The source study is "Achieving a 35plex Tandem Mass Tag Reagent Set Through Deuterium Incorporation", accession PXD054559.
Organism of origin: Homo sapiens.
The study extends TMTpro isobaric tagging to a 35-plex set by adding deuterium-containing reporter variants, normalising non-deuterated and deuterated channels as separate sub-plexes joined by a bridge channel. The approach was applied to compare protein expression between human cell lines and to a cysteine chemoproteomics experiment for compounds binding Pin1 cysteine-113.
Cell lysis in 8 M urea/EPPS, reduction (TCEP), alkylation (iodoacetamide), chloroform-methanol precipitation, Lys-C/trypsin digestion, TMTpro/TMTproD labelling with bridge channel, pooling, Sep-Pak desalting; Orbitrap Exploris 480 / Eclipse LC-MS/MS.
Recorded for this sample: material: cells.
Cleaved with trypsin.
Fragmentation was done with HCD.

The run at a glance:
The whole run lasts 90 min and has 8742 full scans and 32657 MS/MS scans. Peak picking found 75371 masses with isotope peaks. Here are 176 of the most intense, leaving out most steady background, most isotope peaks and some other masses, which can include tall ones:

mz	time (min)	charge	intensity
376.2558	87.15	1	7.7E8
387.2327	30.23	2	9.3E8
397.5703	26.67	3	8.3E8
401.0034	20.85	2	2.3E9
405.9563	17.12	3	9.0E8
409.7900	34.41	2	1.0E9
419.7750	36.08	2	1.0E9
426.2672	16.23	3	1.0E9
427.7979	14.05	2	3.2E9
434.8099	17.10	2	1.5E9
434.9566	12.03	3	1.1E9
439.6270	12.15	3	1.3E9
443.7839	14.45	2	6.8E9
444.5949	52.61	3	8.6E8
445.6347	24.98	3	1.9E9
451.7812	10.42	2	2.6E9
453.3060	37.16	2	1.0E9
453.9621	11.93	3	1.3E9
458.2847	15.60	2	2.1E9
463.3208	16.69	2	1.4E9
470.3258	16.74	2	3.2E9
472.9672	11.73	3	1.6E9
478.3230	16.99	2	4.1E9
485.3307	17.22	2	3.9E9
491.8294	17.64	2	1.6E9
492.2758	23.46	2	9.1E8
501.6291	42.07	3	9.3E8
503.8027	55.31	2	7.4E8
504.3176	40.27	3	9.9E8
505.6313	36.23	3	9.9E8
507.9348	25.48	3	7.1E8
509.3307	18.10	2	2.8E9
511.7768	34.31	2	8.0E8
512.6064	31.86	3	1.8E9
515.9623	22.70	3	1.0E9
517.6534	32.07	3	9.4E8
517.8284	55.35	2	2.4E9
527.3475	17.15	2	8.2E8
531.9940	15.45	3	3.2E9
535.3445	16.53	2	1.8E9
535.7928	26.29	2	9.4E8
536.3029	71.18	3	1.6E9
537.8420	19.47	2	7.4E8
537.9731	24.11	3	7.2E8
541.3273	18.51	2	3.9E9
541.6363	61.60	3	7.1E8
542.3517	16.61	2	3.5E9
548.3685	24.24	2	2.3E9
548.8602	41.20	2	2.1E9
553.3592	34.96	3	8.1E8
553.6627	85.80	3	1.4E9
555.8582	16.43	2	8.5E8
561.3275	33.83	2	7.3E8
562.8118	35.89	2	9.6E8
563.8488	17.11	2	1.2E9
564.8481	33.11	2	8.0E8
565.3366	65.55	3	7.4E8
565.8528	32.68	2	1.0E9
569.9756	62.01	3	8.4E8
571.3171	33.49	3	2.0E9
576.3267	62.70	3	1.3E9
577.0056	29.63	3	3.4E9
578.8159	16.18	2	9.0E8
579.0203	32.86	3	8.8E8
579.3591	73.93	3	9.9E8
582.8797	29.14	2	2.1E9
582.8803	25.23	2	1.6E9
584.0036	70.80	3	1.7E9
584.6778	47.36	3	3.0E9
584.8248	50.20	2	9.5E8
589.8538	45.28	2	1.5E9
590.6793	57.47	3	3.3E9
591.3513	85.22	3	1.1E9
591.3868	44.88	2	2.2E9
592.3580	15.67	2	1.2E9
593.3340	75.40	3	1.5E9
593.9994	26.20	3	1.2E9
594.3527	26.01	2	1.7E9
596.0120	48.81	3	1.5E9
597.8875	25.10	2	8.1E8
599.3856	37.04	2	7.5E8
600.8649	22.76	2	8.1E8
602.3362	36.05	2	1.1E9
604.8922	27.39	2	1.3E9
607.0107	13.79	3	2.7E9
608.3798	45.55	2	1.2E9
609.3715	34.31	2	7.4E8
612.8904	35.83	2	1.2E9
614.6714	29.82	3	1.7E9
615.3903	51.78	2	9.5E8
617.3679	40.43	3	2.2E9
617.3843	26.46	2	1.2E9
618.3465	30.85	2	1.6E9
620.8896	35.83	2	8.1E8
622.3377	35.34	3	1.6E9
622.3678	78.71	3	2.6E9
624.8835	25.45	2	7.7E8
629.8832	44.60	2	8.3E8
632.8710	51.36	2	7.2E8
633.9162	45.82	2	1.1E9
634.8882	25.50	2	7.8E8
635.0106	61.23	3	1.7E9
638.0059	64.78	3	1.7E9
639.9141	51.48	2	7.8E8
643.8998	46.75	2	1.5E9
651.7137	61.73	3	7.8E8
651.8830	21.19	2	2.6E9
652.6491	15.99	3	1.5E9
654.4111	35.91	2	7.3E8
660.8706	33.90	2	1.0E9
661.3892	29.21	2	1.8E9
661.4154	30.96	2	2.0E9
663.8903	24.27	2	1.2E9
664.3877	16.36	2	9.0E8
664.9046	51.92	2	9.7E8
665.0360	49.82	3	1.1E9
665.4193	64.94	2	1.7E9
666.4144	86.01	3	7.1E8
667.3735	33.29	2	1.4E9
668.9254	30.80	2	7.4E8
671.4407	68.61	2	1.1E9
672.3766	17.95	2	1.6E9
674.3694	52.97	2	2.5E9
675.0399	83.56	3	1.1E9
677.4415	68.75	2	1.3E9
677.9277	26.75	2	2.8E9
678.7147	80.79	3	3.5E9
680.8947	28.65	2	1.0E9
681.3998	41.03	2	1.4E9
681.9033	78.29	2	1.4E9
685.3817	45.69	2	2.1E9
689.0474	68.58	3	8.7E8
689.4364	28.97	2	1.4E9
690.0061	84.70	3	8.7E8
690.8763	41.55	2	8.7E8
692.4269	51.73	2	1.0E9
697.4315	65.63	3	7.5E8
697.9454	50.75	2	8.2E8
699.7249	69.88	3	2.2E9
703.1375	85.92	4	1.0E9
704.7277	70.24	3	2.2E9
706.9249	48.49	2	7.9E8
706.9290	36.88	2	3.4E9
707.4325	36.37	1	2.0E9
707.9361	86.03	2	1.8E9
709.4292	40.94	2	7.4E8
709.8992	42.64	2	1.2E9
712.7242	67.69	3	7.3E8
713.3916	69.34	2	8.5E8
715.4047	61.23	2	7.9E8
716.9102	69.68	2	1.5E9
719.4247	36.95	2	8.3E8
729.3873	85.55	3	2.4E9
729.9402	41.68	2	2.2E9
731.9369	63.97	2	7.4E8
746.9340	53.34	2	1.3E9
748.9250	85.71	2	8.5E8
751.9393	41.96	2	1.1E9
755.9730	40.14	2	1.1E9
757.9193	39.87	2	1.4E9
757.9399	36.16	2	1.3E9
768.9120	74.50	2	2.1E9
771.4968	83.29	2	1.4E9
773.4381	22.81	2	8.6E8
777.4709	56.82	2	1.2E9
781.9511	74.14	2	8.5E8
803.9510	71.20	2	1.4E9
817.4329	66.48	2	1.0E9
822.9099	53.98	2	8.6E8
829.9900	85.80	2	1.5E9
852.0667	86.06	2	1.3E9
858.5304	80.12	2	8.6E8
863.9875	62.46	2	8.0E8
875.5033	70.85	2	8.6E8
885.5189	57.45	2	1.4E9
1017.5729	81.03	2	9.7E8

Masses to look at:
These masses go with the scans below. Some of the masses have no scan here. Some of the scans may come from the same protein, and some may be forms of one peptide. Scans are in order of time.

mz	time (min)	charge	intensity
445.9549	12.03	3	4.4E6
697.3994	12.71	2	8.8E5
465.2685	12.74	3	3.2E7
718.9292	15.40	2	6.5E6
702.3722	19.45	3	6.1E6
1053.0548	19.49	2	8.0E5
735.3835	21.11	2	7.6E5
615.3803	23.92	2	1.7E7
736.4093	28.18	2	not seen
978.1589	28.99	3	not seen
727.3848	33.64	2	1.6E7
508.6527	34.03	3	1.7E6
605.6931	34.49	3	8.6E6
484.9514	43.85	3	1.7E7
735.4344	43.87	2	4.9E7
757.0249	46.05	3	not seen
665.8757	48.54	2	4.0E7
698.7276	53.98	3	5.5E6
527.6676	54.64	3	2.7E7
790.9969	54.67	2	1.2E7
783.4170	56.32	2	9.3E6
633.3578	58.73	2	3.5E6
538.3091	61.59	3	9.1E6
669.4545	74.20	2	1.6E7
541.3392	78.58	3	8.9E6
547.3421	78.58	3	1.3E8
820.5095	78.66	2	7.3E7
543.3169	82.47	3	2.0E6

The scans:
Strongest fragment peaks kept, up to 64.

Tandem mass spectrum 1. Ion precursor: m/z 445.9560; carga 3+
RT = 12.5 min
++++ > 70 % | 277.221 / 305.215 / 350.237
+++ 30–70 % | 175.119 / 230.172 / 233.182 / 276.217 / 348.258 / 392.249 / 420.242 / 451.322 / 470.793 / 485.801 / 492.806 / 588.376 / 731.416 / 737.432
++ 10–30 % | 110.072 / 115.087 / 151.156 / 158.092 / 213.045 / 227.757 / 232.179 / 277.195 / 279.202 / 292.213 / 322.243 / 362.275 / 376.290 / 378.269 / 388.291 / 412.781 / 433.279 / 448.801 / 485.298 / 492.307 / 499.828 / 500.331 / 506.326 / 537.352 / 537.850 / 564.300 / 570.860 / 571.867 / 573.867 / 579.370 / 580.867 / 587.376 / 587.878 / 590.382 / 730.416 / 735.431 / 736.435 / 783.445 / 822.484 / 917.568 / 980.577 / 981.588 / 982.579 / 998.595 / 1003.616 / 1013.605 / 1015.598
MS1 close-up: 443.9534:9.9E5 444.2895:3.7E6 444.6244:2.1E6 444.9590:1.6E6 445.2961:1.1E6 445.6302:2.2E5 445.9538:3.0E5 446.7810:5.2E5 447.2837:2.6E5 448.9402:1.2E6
Putative peptide: no confident match

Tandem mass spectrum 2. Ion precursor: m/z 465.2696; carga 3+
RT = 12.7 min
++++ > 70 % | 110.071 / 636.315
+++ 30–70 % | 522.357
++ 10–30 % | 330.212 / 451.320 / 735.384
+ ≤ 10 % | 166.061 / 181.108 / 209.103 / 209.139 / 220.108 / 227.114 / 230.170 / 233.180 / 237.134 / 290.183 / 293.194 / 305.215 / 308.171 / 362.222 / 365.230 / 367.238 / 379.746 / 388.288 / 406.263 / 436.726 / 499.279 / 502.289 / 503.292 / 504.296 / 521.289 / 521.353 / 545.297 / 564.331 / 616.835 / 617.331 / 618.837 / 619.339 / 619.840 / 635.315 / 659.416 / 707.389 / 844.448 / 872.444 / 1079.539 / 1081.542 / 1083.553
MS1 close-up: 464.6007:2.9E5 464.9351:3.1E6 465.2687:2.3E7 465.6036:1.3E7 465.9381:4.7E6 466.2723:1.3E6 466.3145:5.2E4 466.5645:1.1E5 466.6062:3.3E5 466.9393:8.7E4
Putative peptide: [+304.2071]-TDDVHAK[+304.2071]
How sure: confident, 99%
Protein: ATP-dependent RNA helicase DDX1 (DDX1, Q92499)
Explained peaks:
imm H 110.071
internal HA-CO 181.108
internal HA 209.103
internal VH-CO 209.139
internal VH 237.134
intact tag 305.215
internal VHA 308.171
y3 2+ 330.212
y4 2+ 379.746
b1 406.263
b5 2+ 436.726
y1 451.320
b2 521.289
y2 522.357
b3 636.315
y3 659.416
a4 707.389
b4 735.384
a5 844.448
b5 872.444

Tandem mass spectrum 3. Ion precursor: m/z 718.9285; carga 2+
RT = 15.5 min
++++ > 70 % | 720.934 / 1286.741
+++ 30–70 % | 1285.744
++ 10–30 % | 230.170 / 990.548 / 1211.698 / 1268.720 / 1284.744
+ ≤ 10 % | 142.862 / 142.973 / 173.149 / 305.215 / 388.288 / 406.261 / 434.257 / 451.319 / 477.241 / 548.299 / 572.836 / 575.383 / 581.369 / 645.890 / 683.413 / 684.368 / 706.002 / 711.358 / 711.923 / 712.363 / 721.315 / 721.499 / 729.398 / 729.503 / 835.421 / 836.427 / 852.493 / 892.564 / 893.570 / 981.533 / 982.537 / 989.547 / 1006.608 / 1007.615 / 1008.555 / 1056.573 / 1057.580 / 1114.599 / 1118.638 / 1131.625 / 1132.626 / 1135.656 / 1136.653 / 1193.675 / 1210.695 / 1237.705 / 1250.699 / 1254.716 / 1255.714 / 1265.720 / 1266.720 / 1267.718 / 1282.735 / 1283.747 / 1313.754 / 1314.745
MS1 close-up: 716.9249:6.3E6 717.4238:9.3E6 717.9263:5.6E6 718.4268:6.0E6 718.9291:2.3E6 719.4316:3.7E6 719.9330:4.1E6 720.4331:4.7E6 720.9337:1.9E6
Putative peptide: unassigned

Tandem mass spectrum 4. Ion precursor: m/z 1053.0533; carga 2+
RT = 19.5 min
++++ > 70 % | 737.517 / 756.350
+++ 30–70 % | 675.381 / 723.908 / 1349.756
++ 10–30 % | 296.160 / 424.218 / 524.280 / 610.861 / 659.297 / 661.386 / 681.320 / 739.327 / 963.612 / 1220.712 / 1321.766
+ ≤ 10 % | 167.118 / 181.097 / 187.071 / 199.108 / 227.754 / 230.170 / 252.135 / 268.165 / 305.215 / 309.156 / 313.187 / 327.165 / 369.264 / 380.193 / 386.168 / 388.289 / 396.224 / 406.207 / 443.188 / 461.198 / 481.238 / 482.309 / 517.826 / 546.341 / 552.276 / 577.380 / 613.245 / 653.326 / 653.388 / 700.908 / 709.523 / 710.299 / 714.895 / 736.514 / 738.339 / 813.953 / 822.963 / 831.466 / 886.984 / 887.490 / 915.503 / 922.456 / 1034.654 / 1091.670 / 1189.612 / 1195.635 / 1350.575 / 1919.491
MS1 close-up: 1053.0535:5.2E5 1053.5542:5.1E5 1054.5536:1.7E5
Putative peptide: [+304.2071]-K[+304.2071]PEAGEEPPTQGAEG
How sure: confident, 99%
Protein: PHD and RING finger domain-containing protein 1 (PHRF1, Q9P1Y6)
Explained peaks:
internal PT-H2O 181.097
y2-H2O 187.071
internal PT 199.108
internal PPT 296.160
intact tag 305.215
internal PTQ-H2O 309.156
internal PTQ 327.165
internal QGAE 386.168
internal PPTQ 424.218
y5-H2O 443.188
y5 461.198
internal PPTQG 481.238
internal PPTQGA 552.276
internal PEAGEE 613.245
y7 659.297
b7 2+ 675.381
a1 709.523
b8-H2O 2+ 714.895
b8 2+ 723.908
b1 737.517
y8-H2O 738.339
y8-NH3 739.327
y8 756.350
b10-H2O 2+ 813.953
b10 2+ 822.963
b11 2+ 886.984
b11 2+ 13C 887.490
b12 2+ 915.503
b3 963.612
b4 1034.654
b5 1091.670
b6 1220.712
a7 1321.766
b7 1349.756
y14-H2O 1350.575

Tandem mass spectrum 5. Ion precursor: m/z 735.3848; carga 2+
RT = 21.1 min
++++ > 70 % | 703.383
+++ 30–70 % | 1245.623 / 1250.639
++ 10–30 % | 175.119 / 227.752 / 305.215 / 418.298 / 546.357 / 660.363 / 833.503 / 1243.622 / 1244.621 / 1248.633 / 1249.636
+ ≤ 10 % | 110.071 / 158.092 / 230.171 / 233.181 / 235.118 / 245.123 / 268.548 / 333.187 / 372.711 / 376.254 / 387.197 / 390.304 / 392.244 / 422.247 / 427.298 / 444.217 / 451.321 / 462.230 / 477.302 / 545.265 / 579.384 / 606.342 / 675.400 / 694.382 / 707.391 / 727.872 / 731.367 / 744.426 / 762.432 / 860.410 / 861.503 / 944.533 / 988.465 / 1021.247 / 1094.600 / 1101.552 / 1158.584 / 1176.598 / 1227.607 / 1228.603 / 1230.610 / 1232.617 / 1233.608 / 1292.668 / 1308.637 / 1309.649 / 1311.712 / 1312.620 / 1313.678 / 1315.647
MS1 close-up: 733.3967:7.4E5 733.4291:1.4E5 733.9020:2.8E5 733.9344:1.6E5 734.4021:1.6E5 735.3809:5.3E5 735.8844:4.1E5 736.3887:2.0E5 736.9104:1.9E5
Putative peptide: [+304.2071]-LQESVM[+15.9949]EASR
How sure: confident, 99%
Protein: Double-strand-break repair protein rad21 homolog (RAD21, O60216)
Explained peaks:
y1-NH3 158.092
y1 175.119
y2-NH3 245.123
intact tag 305.215
y3 333.187
a1 390.304
b1 418.298
y4-H2O 444.217
y4 462.230
y5-CH4SO 545.265
b2 546.357
b3 675.400
p-CH4SO 2+ 703.383
y7-CH4SO 731.367
b4-H2O 744.426
b4 762.432
a5 833.503
y8-CH4SO 860.410
b5 861.503
b6-CH4SO 944.533
y9-CH4SO 988.465

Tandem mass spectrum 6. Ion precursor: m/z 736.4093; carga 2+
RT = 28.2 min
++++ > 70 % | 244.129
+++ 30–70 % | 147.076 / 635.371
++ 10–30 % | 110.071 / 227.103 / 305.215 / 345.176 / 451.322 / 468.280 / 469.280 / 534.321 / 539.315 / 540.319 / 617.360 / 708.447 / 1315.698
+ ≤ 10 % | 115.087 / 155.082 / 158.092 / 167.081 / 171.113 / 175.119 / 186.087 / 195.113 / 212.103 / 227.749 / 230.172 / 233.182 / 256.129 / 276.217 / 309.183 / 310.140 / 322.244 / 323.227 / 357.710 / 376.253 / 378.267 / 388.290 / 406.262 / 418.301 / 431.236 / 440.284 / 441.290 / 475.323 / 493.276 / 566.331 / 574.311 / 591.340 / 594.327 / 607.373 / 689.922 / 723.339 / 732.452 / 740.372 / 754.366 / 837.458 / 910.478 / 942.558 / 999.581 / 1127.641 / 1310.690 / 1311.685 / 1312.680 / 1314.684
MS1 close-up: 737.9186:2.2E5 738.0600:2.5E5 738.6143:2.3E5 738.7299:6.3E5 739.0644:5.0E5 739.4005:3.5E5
Putative peptide: [+304.2071]-TQTPPLGQTPQ
How sure: confident, 99%
Protein: Eukaryotic translation initiation factor 4 gamma 2 (EIF4G2, P78344)
Explained peaks:
y1 147.076
internal GQ-CO 158.092
internal LG 171.113
internal GQ 186.087
internal PP 195.113
y2-NH3 227.103
y2 244.129
intact tag 305.215
y3 345.176
a1 378.267
b1 406.262
internal PPLGQ 493.276
b2 534.321
internal PPLGQT 594.327
a3 607.373
b3-H2O 617.360
b3 635.371
b6 942.558
b7 999.581
b8 1127.641

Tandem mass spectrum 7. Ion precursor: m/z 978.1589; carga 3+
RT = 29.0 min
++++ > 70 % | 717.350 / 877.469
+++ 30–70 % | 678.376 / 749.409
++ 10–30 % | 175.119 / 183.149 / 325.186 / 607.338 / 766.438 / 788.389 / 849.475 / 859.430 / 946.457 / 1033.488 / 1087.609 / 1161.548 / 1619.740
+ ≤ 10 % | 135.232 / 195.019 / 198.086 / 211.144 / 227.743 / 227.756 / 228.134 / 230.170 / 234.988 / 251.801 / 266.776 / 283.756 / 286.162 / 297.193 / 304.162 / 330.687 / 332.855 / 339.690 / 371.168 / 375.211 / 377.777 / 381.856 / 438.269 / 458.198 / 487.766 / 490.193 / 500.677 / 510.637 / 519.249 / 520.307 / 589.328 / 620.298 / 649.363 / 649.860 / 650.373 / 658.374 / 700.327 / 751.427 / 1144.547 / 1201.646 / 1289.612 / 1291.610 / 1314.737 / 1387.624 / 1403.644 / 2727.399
Putative peptide: [+304.2071]-GGTSAAQPLNLSQNQQSSAAPTSQER
How sure: confident, 99%
Protein: Homeodomain-interacting protein kinase 1 (HIPK1, Q86Z02)
Explained peaks:
y1 175.119
internal PL-CO 183.149
internal PL 211.144
internal LN 228.134
y2 304.162
internal PLN 325.186
internal QNQ 371.168
internal PLNL 438.269
internal SQNQ 458.198
y4 519.249
b3 520.307
b4-H2O 589.328
b4 607.338
y5 620.298
b5 678.376
y6-NH3 700.327
y6 717.350
b6 749.409
y7 788.389
a7 849.475
y8 859.430
b7 877.469
y9 946.457
y10 1033.488
b9 1087.609
y11 1161.548
b10 1201.646
y12 1289.612
b11 1314.737
y13 1403.644

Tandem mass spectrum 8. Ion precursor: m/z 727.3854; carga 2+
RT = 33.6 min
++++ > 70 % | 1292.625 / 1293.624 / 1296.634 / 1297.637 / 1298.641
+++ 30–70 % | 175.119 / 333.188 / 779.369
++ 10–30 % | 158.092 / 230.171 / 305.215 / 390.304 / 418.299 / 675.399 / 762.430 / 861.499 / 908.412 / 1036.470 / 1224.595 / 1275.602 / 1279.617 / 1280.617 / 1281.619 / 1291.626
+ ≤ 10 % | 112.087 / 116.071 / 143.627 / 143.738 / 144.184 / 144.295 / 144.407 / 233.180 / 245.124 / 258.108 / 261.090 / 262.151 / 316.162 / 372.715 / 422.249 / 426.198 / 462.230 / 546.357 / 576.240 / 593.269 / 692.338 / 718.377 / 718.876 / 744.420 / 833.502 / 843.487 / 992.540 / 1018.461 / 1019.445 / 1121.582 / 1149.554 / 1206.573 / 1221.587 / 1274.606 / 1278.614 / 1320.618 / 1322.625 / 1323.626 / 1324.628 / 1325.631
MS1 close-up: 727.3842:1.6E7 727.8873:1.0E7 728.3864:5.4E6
Compared with scan 5, this peptide measures about 16.00 Da lighter. Shared peaks include that scan's b1, b2, b3, b4, b5, y1, y3 and y4.
Putative peptide: [+304.2071]-LQESVMEASR
How sure: confident, 99%
Protein: Double-strand-break repair protein rad21 homolog (RAD21, O60216)
Explained peaks:
imm R-NH3 112.087
y1-NH3 158.092
y1 175.119
y2-NH3 245.124
y2 262.151
intact tag 305.215
y3-NH3 316.162
y3 333.188
a1 390.304
b1 418.299
y4 462.230
b2 546.357
y5-NH3 576.240
y5 593.269
b3 675.399
y6 692.338
p-H2O 2+ 718.377
p-NH3 2+ 718.876
b4-H2O 744.420
b4 762.430
y7 779.369
a5 833.502
b5-H2O 843.487
b5 861.499
y8 908.412
b6 992.540
y9-H2O 1018.461
y9-NH3 1019.445
y9 1036.470
b7 1121.582

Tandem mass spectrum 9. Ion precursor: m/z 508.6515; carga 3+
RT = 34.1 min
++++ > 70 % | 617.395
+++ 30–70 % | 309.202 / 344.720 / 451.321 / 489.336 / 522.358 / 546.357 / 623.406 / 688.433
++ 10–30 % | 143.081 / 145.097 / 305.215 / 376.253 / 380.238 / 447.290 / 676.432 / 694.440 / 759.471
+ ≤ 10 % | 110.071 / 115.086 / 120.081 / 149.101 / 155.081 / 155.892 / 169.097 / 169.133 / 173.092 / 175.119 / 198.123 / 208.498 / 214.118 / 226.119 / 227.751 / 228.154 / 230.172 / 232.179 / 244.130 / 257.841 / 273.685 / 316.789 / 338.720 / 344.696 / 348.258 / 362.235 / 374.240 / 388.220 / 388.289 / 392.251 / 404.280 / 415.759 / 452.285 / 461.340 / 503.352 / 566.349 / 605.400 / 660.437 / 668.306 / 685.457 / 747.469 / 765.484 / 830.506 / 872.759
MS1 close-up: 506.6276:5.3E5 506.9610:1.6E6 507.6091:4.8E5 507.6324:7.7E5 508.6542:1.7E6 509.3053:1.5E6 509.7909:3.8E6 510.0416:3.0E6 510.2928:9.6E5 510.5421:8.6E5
Putative peptide: [+304.2071]-AAVAAAAATAK[+304.2071]
How sure: confident, 99%
Protein: Poly(U)-binding-splicing factor PUF60 (PUF60, Q9UHX1)
Explained peaks:
internal AA-CO 115.086
internal AA 143.081
internal AT-CO 145.097
internal AT-H2O 155.081
internal AT 173.092
internal AAA 214.118
internal AAT-H2O 226.119
internal AAT 244.130
intact tag 305.215
y4-H2O 2+ 338.720
a1 348.258
y5-H2O 2+ 374.240
b1 376.253
b2 447.290
y1 451.321
y2 522.358
b3 546.357
y3-H2O 605.400
b4 617.395
y3 623.406
a5 660.437
y4-H2O 676.432
b5 688.433
y4 694.440
y5-H2O 747.469
b6 759.471
y5 765.484
b7 830.506

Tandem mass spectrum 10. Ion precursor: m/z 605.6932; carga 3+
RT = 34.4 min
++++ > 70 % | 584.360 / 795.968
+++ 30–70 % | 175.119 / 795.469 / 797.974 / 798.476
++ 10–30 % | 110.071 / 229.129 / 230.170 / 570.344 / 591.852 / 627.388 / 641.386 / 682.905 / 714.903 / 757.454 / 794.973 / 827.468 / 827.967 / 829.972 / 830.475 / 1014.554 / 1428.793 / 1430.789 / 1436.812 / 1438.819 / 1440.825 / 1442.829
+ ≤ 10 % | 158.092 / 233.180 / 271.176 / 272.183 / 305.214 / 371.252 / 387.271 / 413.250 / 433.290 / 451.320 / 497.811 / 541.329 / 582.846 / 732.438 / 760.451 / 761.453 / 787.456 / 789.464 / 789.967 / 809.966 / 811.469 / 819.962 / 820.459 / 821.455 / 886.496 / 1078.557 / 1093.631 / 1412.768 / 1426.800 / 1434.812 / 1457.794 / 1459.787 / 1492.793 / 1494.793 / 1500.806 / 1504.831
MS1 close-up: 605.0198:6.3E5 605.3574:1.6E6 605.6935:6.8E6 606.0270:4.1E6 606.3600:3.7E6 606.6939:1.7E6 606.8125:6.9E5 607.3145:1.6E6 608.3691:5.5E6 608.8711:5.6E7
Putative peptide: [+304.2071]-K[+304.2071]QESTVM[+15.9949]VLR
How sure: confident, 99%
Protein: Poly(U)-binding-splicing factor PUF60 (PUF60, Q9UHX1)
Explained peaks:
y1-NH3 158.092
y1 175.119
y2-NH3 271.176
intact tag 305.214
y3 387.271
b2 2+ 433.290
b3 2+ 497.811
b4 2+ 541.329
b5-H2O 2+ 582.846
p-CH4SO 3+ 584.360
b5 2+ 591.852
b6 2+ 641.386
b7 2+ 714.903
y7-CH4SO 757.454
y7 821.455
y8-CH4SO 886.496
y9-CH4SO 1014.554
y9 1078.557
b7 1428.793

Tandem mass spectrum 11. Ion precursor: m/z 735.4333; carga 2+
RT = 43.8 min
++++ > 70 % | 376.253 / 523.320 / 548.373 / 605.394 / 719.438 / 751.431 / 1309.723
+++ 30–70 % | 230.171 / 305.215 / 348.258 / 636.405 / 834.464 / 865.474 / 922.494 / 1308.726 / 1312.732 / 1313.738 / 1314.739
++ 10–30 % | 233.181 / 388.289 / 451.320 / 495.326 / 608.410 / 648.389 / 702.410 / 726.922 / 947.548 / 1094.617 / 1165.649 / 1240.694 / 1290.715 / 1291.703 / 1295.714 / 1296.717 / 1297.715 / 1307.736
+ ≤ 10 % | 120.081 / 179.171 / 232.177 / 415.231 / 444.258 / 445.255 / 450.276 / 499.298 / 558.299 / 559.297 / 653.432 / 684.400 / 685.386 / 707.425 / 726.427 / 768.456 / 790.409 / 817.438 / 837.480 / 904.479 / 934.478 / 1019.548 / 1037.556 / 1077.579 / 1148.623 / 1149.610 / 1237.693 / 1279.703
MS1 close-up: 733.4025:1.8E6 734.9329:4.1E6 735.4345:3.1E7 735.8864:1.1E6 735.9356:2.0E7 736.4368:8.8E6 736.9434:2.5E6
Putative peptide: [+304.2071]-AFLDNGPK[+304.2071]
How sure: confident, 99%
Protein: Eukaryotic translation initiation factor 4 gamma 2 (EIF4G2, P78344)
Explained peaks:
imm F 120.081
intact tag 305.215
a1 348.258
b1 376.253
y1 451.320
a2 495.326
b2 523.320
y2 548.373
y3 605.394
a3 608.410
b3 636.405
y4-NH3 702.410
y4 719.438
p-H2O 2+ 726.427
p-NH3 2+ 726.922
b4 751.431
y5-NH3 817.438
y5 834.464
a5 837.480
b5 865.474
b6-H2O 904.479
b6 922.494
y6 947.548
b7 1019.548
y7 1094.617

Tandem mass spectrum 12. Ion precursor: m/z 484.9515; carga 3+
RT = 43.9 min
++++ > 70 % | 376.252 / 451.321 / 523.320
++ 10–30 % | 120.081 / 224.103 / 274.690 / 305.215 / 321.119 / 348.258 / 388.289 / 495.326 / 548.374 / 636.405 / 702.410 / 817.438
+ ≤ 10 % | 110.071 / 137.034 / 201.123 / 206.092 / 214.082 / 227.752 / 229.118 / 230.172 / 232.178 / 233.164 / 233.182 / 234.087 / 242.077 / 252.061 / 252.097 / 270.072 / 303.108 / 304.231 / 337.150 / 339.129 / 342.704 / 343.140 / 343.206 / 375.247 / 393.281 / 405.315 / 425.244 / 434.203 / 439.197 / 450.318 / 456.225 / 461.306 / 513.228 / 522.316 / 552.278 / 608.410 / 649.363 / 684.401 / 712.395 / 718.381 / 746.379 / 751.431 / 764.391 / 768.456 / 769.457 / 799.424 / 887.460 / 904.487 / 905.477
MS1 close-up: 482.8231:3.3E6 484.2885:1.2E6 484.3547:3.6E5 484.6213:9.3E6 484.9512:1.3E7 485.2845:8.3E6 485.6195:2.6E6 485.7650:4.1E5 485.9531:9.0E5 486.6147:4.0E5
Against scan 11, the neutral mass is about 17.02 Da lighter. Recurring here: that scan's b1, b2, b3, b4, y1 and y2. Shifted by that mass: scan 11's b6 to 905.477, y4 to 702.410, y5 to 817.438.
Putative peptide: [+304.2071]-AFLDN[-17.0265]GPK[+304.2071]
How sure: possible, 60%
Protein: Eukaryotic translation initiation factor 4 gamma 2 (EIF4G2, P78344), if the peptide is right
Explained peaks:
imm F 120.081
internal LD-CO 201.123
internal LD 229.118
internal N[-17.0265]GP 252.097
internal DN[-17.0265]G 270.072
y2 2+ 274.690
intact tag 305.215
a1 348.258
b1 376.252
y1 451.321
a2 495.326
b2 523.320
y2 548.374
a3 608.410
b3 636.405
y4-H2O 684.401
y4 702.410
b4 751.431
y5-H2O 799.424
y5 817.438
b6-H2O 887.460
b6 905.477

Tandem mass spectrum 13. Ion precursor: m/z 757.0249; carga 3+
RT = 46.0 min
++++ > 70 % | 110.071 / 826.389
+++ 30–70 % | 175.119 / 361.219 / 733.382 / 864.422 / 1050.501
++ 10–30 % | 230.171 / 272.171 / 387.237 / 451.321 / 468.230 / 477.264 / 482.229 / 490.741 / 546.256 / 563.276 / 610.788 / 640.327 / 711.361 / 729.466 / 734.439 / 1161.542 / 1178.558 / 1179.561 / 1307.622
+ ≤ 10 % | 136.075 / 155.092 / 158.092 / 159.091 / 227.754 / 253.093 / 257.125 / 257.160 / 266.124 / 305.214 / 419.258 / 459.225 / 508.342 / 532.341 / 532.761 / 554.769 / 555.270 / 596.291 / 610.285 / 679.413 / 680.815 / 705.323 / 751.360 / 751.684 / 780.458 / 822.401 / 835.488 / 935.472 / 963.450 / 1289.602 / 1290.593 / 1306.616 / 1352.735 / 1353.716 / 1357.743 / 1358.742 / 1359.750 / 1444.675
Putative peptide: [+304.2071]-GDYADHQQWMGLSDSVR
How sure: confident, 99%
Protein: Gamma-crystallin D (CRYGD, P07320)
Explained peaks:
imm H 110.071
imm Y 136.075
y1-NH3 158.092
imm W 159.091
y1 175.119
internal DH 253.093
internal QQ 257.125
y2-NH3 257.160
internal HQ 266.124
intact tag 305.214
y3 361.219
b2 477.264
b6 2+ 482.229
b7 2+ 546.256
y5 563.276
b8 2+ 610.285
b8 2+ 13C 610.788
b3 640.327
b4 711.361
y7 733.382
b5 826.389
y8 864.422
b6 963.450
y9 1050.501
y10-NH3 1161.542
y10 1178.558
y10 13C 1179.561
y11-NH3 1289.602
y11 1306.616
y11 13C 1307.622

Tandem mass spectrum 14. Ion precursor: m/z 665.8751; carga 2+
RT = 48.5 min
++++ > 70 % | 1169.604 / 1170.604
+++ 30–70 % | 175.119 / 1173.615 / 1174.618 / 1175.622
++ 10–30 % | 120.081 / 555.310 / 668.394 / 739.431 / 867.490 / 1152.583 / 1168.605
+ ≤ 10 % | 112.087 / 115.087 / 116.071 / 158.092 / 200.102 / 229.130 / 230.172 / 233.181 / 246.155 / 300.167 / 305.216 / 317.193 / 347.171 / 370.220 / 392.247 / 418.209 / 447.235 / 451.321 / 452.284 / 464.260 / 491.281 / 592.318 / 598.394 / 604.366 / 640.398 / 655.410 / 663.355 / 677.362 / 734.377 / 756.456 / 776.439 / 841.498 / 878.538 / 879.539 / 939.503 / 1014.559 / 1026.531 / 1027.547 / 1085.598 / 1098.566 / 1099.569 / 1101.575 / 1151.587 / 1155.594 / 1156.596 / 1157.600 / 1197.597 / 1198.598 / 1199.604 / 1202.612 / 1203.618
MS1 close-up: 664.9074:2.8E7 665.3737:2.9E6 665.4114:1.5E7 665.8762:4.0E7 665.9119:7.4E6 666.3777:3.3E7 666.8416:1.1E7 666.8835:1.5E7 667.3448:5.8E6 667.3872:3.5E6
Putative peptide: [+304.2071]-SYLAQFAAR
How sure: confident, 99%
Protein: Eukaryotic translation initiation factor 4 gamma 2 (EIF4G2, P78344)
Explained peaks:
imm R-NH3 112.087
imm F 120.081
y1-NH3 158.092
y1 175.119
y2-NH3 229.130
y2 246.155
y3-NH3 300.167
intact tag 305.216
y3 317.193
internal AQF 347.171
b1 392.247
internal AQFA 418.209
y4-NH3 447.235
y4 464.260
b2 555.310
y5 592.318
a3 640.398
y6 663.355
b3 668.394
b4 739.431
y7 776.439
b5 867.490
y8 939.503
b6 1014.559
b7 1085.598

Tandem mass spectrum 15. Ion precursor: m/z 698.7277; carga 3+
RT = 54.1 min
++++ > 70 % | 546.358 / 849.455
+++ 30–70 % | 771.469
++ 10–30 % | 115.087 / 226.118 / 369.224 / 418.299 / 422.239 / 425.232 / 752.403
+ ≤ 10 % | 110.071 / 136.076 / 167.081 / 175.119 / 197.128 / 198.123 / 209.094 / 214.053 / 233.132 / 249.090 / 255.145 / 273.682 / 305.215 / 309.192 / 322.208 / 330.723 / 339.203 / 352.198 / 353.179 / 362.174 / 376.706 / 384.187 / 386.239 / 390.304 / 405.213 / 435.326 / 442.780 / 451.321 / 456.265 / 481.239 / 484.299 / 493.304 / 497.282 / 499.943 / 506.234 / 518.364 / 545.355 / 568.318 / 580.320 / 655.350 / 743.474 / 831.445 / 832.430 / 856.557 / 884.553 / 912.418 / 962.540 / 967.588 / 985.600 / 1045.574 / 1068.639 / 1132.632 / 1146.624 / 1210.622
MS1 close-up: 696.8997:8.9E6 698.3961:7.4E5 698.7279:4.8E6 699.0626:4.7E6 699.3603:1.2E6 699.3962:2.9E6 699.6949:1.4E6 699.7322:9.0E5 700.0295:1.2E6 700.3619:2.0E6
Putative peptide: [+304.2071]-LQPQITM[+15.9949]IPPSAQPPR
How sure: confident, 99%
Protein: Eukaryotic translation initiation factor 4 gamma 2 (EIF4G2, P78344)
Explained peaks:
y1 175.119
internal QP-CO 198.123
internal QP 226.118
internal TM[+15.9949] 249.090
y2-NH3 255.145
intact tag 305.215
internal PQI 339.203
y3-NH3 352.198
internal PPSA 353.179
internal ITM[+15.9949] 362.174
y3 369.224
y7 2+ 376.706
internal PSAQ 384.187
a1 390.304
b1 418.299
y8 2+ 425.232
internal PPSAQ 481.239
y4 497.282
a2 518.364
b2 546.358
y5 568.318
y6 655.350
a4 743.474
y7 752.403
b4 771.469
y8-H2O 831.445
y8-NH3 832.430
y8 849.455
a5 856.557
b5 884.553
y9 962.540
b6-H2O 967.588
b6 985.600
y10-CH4SO 1045.574
b7-CH4SO 1068.639
b7 1132.632
y11-CH4SO 1146.624
y11 1210.622

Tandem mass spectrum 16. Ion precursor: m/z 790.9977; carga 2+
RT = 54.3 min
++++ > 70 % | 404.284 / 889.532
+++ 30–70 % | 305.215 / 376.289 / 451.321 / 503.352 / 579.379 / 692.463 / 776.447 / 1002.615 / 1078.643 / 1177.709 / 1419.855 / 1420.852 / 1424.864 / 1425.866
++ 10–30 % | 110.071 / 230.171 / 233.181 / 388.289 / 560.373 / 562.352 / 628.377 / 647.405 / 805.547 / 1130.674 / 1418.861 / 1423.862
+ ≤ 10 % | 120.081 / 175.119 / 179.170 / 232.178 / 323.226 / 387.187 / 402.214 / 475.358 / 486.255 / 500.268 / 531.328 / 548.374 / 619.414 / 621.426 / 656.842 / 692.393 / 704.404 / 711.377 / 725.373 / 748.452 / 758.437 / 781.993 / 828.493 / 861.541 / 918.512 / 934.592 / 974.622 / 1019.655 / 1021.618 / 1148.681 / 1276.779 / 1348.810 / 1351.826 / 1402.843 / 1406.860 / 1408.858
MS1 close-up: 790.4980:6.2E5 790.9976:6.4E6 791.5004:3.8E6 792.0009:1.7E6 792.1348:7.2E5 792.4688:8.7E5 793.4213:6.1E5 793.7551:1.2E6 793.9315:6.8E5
Putative peptide: [+304.2071]-VVGSELIQK[+304.2071]
How sure: confident, 99%
Protein: 26S proteasome regulatory subunit 4 (PSMC1, P62191)
Explained peaks:
intact tag 305.215
a1 376.289
internal GSEL 387.187
b1 404.284
y1 451.321
a2 475.358
b2 503.352
b3 560.373
y2-NH3 562.352
y2 579.379
a4 619.414
b4 647.405
y3 692.463
a5 748.452
b5-H2O 758.437
b5 776.447
p-H2O 2+ 781.993
y4 805.547
a6 861.541
b6 889.532
y5 934.592
a7 974.622
b7 1002.615
y6 1021.618
y7 1078.643
b8 1130.674
y8 1177.709

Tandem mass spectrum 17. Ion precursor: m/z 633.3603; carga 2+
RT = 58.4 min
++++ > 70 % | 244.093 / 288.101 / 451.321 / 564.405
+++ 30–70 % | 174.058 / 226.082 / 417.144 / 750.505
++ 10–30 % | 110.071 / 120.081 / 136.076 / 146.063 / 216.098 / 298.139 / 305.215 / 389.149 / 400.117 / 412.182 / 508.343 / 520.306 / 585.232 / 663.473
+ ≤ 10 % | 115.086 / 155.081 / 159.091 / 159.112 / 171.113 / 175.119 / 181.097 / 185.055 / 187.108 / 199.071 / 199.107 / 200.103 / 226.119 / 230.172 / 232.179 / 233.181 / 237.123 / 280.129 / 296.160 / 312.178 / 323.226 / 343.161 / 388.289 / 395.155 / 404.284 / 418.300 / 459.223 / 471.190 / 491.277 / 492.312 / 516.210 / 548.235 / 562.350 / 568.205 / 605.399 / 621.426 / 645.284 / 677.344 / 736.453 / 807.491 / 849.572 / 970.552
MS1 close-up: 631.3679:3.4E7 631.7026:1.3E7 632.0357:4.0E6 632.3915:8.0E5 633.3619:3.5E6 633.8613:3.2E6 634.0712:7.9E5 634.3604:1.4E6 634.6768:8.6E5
Putative peptide: [+42.0106]-MNEVSVIK[+304.2071]
How sure: confident, 99%
Protein: RAC-beta serine/threonine-protein kinase (AKT2, P31751)
Explained peaks:
a1 146.063
internal VS-CO 159.112
b1 174.058
internal VS 187.108
internal NE-CO 216.098
internal NE-H2O 226.082
internal NE 244.093
b2 288.101
intact tag 305.215
internal NEV 343.161
a3 389.149
b3-NH3 400.117
b3 417.144
y1 451.321
b4 516.210
y2 564.405
b5-H2O 585.232
y3 663.473
y4 750.505
y5 849.572

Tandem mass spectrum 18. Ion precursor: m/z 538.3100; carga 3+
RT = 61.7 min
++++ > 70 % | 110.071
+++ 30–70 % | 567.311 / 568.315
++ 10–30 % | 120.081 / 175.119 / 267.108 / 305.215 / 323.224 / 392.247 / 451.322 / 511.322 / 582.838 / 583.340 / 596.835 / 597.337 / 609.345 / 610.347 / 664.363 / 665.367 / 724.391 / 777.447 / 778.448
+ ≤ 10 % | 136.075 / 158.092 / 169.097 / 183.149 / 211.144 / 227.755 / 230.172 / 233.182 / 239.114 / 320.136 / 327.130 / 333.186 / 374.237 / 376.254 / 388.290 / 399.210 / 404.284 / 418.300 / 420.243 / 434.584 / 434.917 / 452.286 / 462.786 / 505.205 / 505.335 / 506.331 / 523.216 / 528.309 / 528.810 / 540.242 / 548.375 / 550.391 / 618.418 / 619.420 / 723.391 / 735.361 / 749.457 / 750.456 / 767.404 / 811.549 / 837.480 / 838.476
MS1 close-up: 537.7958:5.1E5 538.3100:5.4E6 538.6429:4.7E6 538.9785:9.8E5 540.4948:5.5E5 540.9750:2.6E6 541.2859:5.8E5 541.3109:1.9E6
Putative peptide: [+304.2071]-FDPLINPISHR
How sure: confident, 99%
Protein: Pre-mRNA-processing-splicing factor 8 (PRPF8, Q6P2Q9)
Explained peaks:
imm H 110.071
imm F 120.081
y1-NH3 158.092
y1 175.119
intact tag 305.215
y3 399.210
b1 452.286
b2 567.311
y5 609.345
b3 664.363
y6 723.391
a4 749.457
b4 777.447

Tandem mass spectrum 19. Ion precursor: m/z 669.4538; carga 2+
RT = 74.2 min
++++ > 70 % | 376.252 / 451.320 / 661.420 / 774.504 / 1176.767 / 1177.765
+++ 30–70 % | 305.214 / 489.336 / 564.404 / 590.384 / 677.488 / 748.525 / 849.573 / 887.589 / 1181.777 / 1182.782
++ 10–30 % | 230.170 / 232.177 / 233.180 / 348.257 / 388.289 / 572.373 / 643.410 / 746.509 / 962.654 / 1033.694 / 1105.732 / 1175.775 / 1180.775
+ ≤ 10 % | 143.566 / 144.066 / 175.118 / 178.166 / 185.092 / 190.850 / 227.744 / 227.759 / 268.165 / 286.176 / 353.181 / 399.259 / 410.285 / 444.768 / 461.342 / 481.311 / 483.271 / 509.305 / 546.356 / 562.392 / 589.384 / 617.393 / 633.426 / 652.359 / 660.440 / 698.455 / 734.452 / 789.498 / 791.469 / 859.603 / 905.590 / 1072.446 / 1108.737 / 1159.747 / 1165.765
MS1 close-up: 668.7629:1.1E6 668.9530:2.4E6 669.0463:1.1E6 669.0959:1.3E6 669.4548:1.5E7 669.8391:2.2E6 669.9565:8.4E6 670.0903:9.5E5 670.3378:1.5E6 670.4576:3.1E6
Putative peptide: [+304.2071]-ALTALLK[+304.2071]
How sure: likely, 80%
Competing matches: [+304.2071]-ALTAILK[+304.2071], unlikely, 20%
I/L variants: identical fragment masses.
Protein: Alanyl-tRNA editing protein Aarsd1 (AARSD1, Q9BTE6) (or a close relative)
Explained peaks, taking the likeliest candidate:
internal LTA-H2O 268.165
internal LTA 286.176
intact tag 305.214
a1 348.257
b1 376.252
internal LTAL 399.259
y1 451.320
a2 461.342
b2 489.336
a3 562.392
y2 564.404
b3-H2O 572.373
b3 590.384
a4 633.426
b4-H2O 643.410
b4 661.420
y3 677.488
a5 746.509
y4 748.525
b5 774.504
y5 849.573
b6 887.589
y6 962.654

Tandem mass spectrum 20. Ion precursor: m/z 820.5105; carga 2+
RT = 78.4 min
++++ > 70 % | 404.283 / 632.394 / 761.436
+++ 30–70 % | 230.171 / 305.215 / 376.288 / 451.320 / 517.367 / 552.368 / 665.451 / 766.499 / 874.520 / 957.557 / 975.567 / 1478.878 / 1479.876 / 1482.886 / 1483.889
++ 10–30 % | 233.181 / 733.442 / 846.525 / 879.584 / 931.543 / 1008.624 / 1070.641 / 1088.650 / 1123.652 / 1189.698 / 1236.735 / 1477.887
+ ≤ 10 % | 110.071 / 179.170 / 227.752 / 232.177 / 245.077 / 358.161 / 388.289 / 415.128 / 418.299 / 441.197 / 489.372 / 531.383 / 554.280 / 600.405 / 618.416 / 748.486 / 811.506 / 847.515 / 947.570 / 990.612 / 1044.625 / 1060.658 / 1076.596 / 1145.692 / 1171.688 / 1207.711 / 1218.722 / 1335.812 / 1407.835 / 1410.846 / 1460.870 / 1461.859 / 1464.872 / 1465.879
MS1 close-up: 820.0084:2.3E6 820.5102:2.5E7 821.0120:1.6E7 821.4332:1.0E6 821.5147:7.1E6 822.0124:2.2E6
Putative peptide: [+304.2071]-VLDELTLTK[+304.2071]
How sure: confident, 99%
Protein: Keratin, type I cytoskeletal 10 (KRT10, P13645) (or a close relative), a common contaminant
Explained peaks:
internal DE 245.077
intact tag 305.215
internal LDE 358.161
a1 376.288
b1 404.283
y1 451.320
a2 489.372
b2 517.367
y2 552.368
b3 632.394
y3 665.451
a4 733.442
y4-H2O 748.486
b4 761.436
y4 766.499
p-H2O 2+ 811.506
a5 846.525
b5 874.520
y5 879.584
a6 947.570
b6-H2O 957.557
b6 975.567
y6-H2O 990.612
y6 1008.624
a7 1060.658
b7-H2O 1070.641
b7 1088.650
y7 1123.652
b8-H2O 1171.688
b8 1189.698
y8-H2O 1218.722
y8 1236.735

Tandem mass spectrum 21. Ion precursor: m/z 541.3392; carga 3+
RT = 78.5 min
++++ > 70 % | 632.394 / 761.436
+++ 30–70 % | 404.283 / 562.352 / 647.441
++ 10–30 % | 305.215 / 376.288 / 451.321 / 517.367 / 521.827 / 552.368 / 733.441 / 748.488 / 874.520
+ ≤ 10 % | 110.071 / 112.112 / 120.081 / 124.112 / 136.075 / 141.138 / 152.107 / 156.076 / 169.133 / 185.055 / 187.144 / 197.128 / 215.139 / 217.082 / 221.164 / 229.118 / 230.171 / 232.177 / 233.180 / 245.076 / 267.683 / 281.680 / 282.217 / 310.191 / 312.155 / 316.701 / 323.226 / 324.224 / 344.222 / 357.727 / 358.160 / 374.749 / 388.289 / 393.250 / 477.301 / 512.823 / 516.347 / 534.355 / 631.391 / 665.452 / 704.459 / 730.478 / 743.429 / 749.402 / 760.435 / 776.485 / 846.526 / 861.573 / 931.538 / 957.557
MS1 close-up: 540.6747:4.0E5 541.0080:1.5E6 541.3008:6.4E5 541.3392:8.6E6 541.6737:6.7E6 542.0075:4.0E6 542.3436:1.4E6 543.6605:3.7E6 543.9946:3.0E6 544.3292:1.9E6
Putative peptide: unidentified

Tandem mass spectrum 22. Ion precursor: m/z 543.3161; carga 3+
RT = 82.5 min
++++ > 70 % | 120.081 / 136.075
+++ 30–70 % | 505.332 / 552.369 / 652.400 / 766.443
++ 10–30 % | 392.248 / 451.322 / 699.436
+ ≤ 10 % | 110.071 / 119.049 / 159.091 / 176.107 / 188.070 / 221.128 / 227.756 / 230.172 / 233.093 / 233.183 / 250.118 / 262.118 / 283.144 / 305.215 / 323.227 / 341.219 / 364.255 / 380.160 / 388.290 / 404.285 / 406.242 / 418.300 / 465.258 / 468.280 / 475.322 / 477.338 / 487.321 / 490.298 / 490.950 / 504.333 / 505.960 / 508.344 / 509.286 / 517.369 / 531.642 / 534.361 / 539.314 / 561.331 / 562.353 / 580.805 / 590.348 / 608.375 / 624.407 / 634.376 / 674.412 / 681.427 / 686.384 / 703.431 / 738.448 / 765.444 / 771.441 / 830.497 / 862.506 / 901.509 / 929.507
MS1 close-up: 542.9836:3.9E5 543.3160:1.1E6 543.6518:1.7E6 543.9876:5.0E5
Putative peptide: [+304.2071]-YGAGIYFTK[+304.2071]
How sure: confident, 98%
Protein: Protein mono-ADP-ribosyltransferase PARP9 (PARP9, Q8IXQ6)
Explained peaks:
imm F 120.081
imm Y 136.075
intact tag 305.215
y3-H2O 2+ 341.219
y1 451.322
b1 468.280
y2-H2O 534.361
y2 552.369
y3-H2O 681.427
y3 699.436
a5 738.448
b5 766.443
y4 862.506
a6 901.509
b6 929.507

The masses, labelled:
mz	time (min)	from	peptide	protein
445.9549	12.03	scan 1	unlabelled	-
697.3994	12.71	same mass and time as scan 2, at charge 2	[+304.2071]-TDDVHAK[+304.2071]	DDX1
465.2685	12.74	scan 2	[+304.2071]-TDDVHAK[+304.2071]	DDX1
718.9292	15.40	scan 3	unlabelled	-
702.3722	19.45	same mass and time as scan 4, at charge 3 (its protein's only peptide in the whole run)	[+304.2071]-K[+304.2071]PEAGEEPPTQGAEG	PHRF1 (rests on one peptide)
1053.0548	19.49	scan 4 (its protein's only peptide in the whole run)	[+304.2071]-K[+304.2071]PEAGEEPPTQGAEG	PHRF1 (rests on one peptide)
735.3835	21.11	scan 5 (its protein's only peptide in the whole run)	[+304.2071]-LQESVM[+15.9949]EASR	RAD21 (rests on one peptide)
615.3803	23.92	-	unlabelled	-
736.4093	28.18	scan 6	[+304.2071]-TQTPPLGQTPQ	EIF4G2
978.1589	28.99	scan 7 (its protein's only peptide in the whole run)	[+304.2071]-GGTSAAQPLNLSQNQQSSAAPTSQER	HIPK1 (rests on one peptide)
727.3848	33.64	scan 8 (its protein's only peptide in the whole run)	[+304.2071]-LQESVMEASR	RAD21 (rests on one peptide)
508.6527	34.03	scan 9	[+304.2071]-AAVAAAAATAK[+304.2071]	PUF60
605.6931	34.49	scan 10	[+304.2071]-K[+304.2071]QESTVM[+15.9949]VLR	PUF60
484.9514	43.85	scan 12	[+304.2071]-AFLDN[-17.0265]GPK[+304.2071] (uncertain)	EIF4G2, if the peptide is right
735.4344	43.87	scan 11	[+304.2071]-AFLDNGPK[+304.2071]	EIF4G2
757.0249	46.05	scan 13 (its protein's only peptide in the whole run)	[+304.2071]-GDYADHQQWMGLSDSVR	CRYGD (rests on one peptide)
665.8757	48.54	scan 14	[+304.2071]-SYLAQFAAR	EIF4G2
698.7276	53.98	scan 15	[+304.2071]-LQPQITM[+15.9949]IPPSAQPPR	EIF4G2
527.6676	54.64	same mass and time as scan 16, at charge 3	[+304.2071]-VVGSELIQK[+304.2071]	PSMC1
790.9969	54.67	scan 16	[+304.2071]-VVGSELIQK[+304.2071]	PSMC1
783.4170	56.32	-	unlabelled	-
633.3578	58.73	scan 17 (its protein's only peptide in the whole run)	[+42.0106]-MNEVSVIK[+304.2071]	AKT2 (rests on one peptide)
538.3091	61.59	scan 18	[+304.2071]-FDPLINPISHR	PRPF8
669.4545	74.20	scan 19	[+304.2071]-ALTALLK[+304.2071] (I or L uncertain)	AARSD1 (or a close relative)
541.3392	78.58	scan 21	unlabelled	-
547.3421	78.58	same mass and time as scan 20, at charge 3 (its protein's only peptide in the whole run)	[+304.2071]-VLDELTLTK[+304.2071]	KRT10 (or a close relative), a contaminant (rests on one peptide)
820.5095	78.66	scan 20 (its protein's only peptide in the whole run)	[+304.2071]-VLDELTLTK[+304.2071]	KRT10 (or a close relative), a contaminant (rests on one peptide)
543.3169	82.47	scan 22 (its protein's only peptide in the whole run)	[+304.2071]-YGAGIYFTK[+304.2071]	PARP9 (rests on one peptide)

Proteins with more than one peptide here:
- Scans 6, 11, 14 and 15: 4 peptides of Eukaryotic translation initiation factor 4 gamma 2 (EIF4G2, P78344). These scans cover residues 314-321, 490-516 and 641-649 of its 907 residues. Scan 12 may belong here too.
- Scans 9 and 10: 2 peptides of Poly(U)-binding-splicing factor PUF60 (PUF60, Q9UHX1). These scans cover residues 322-332 and 458-467 of its 559 residues.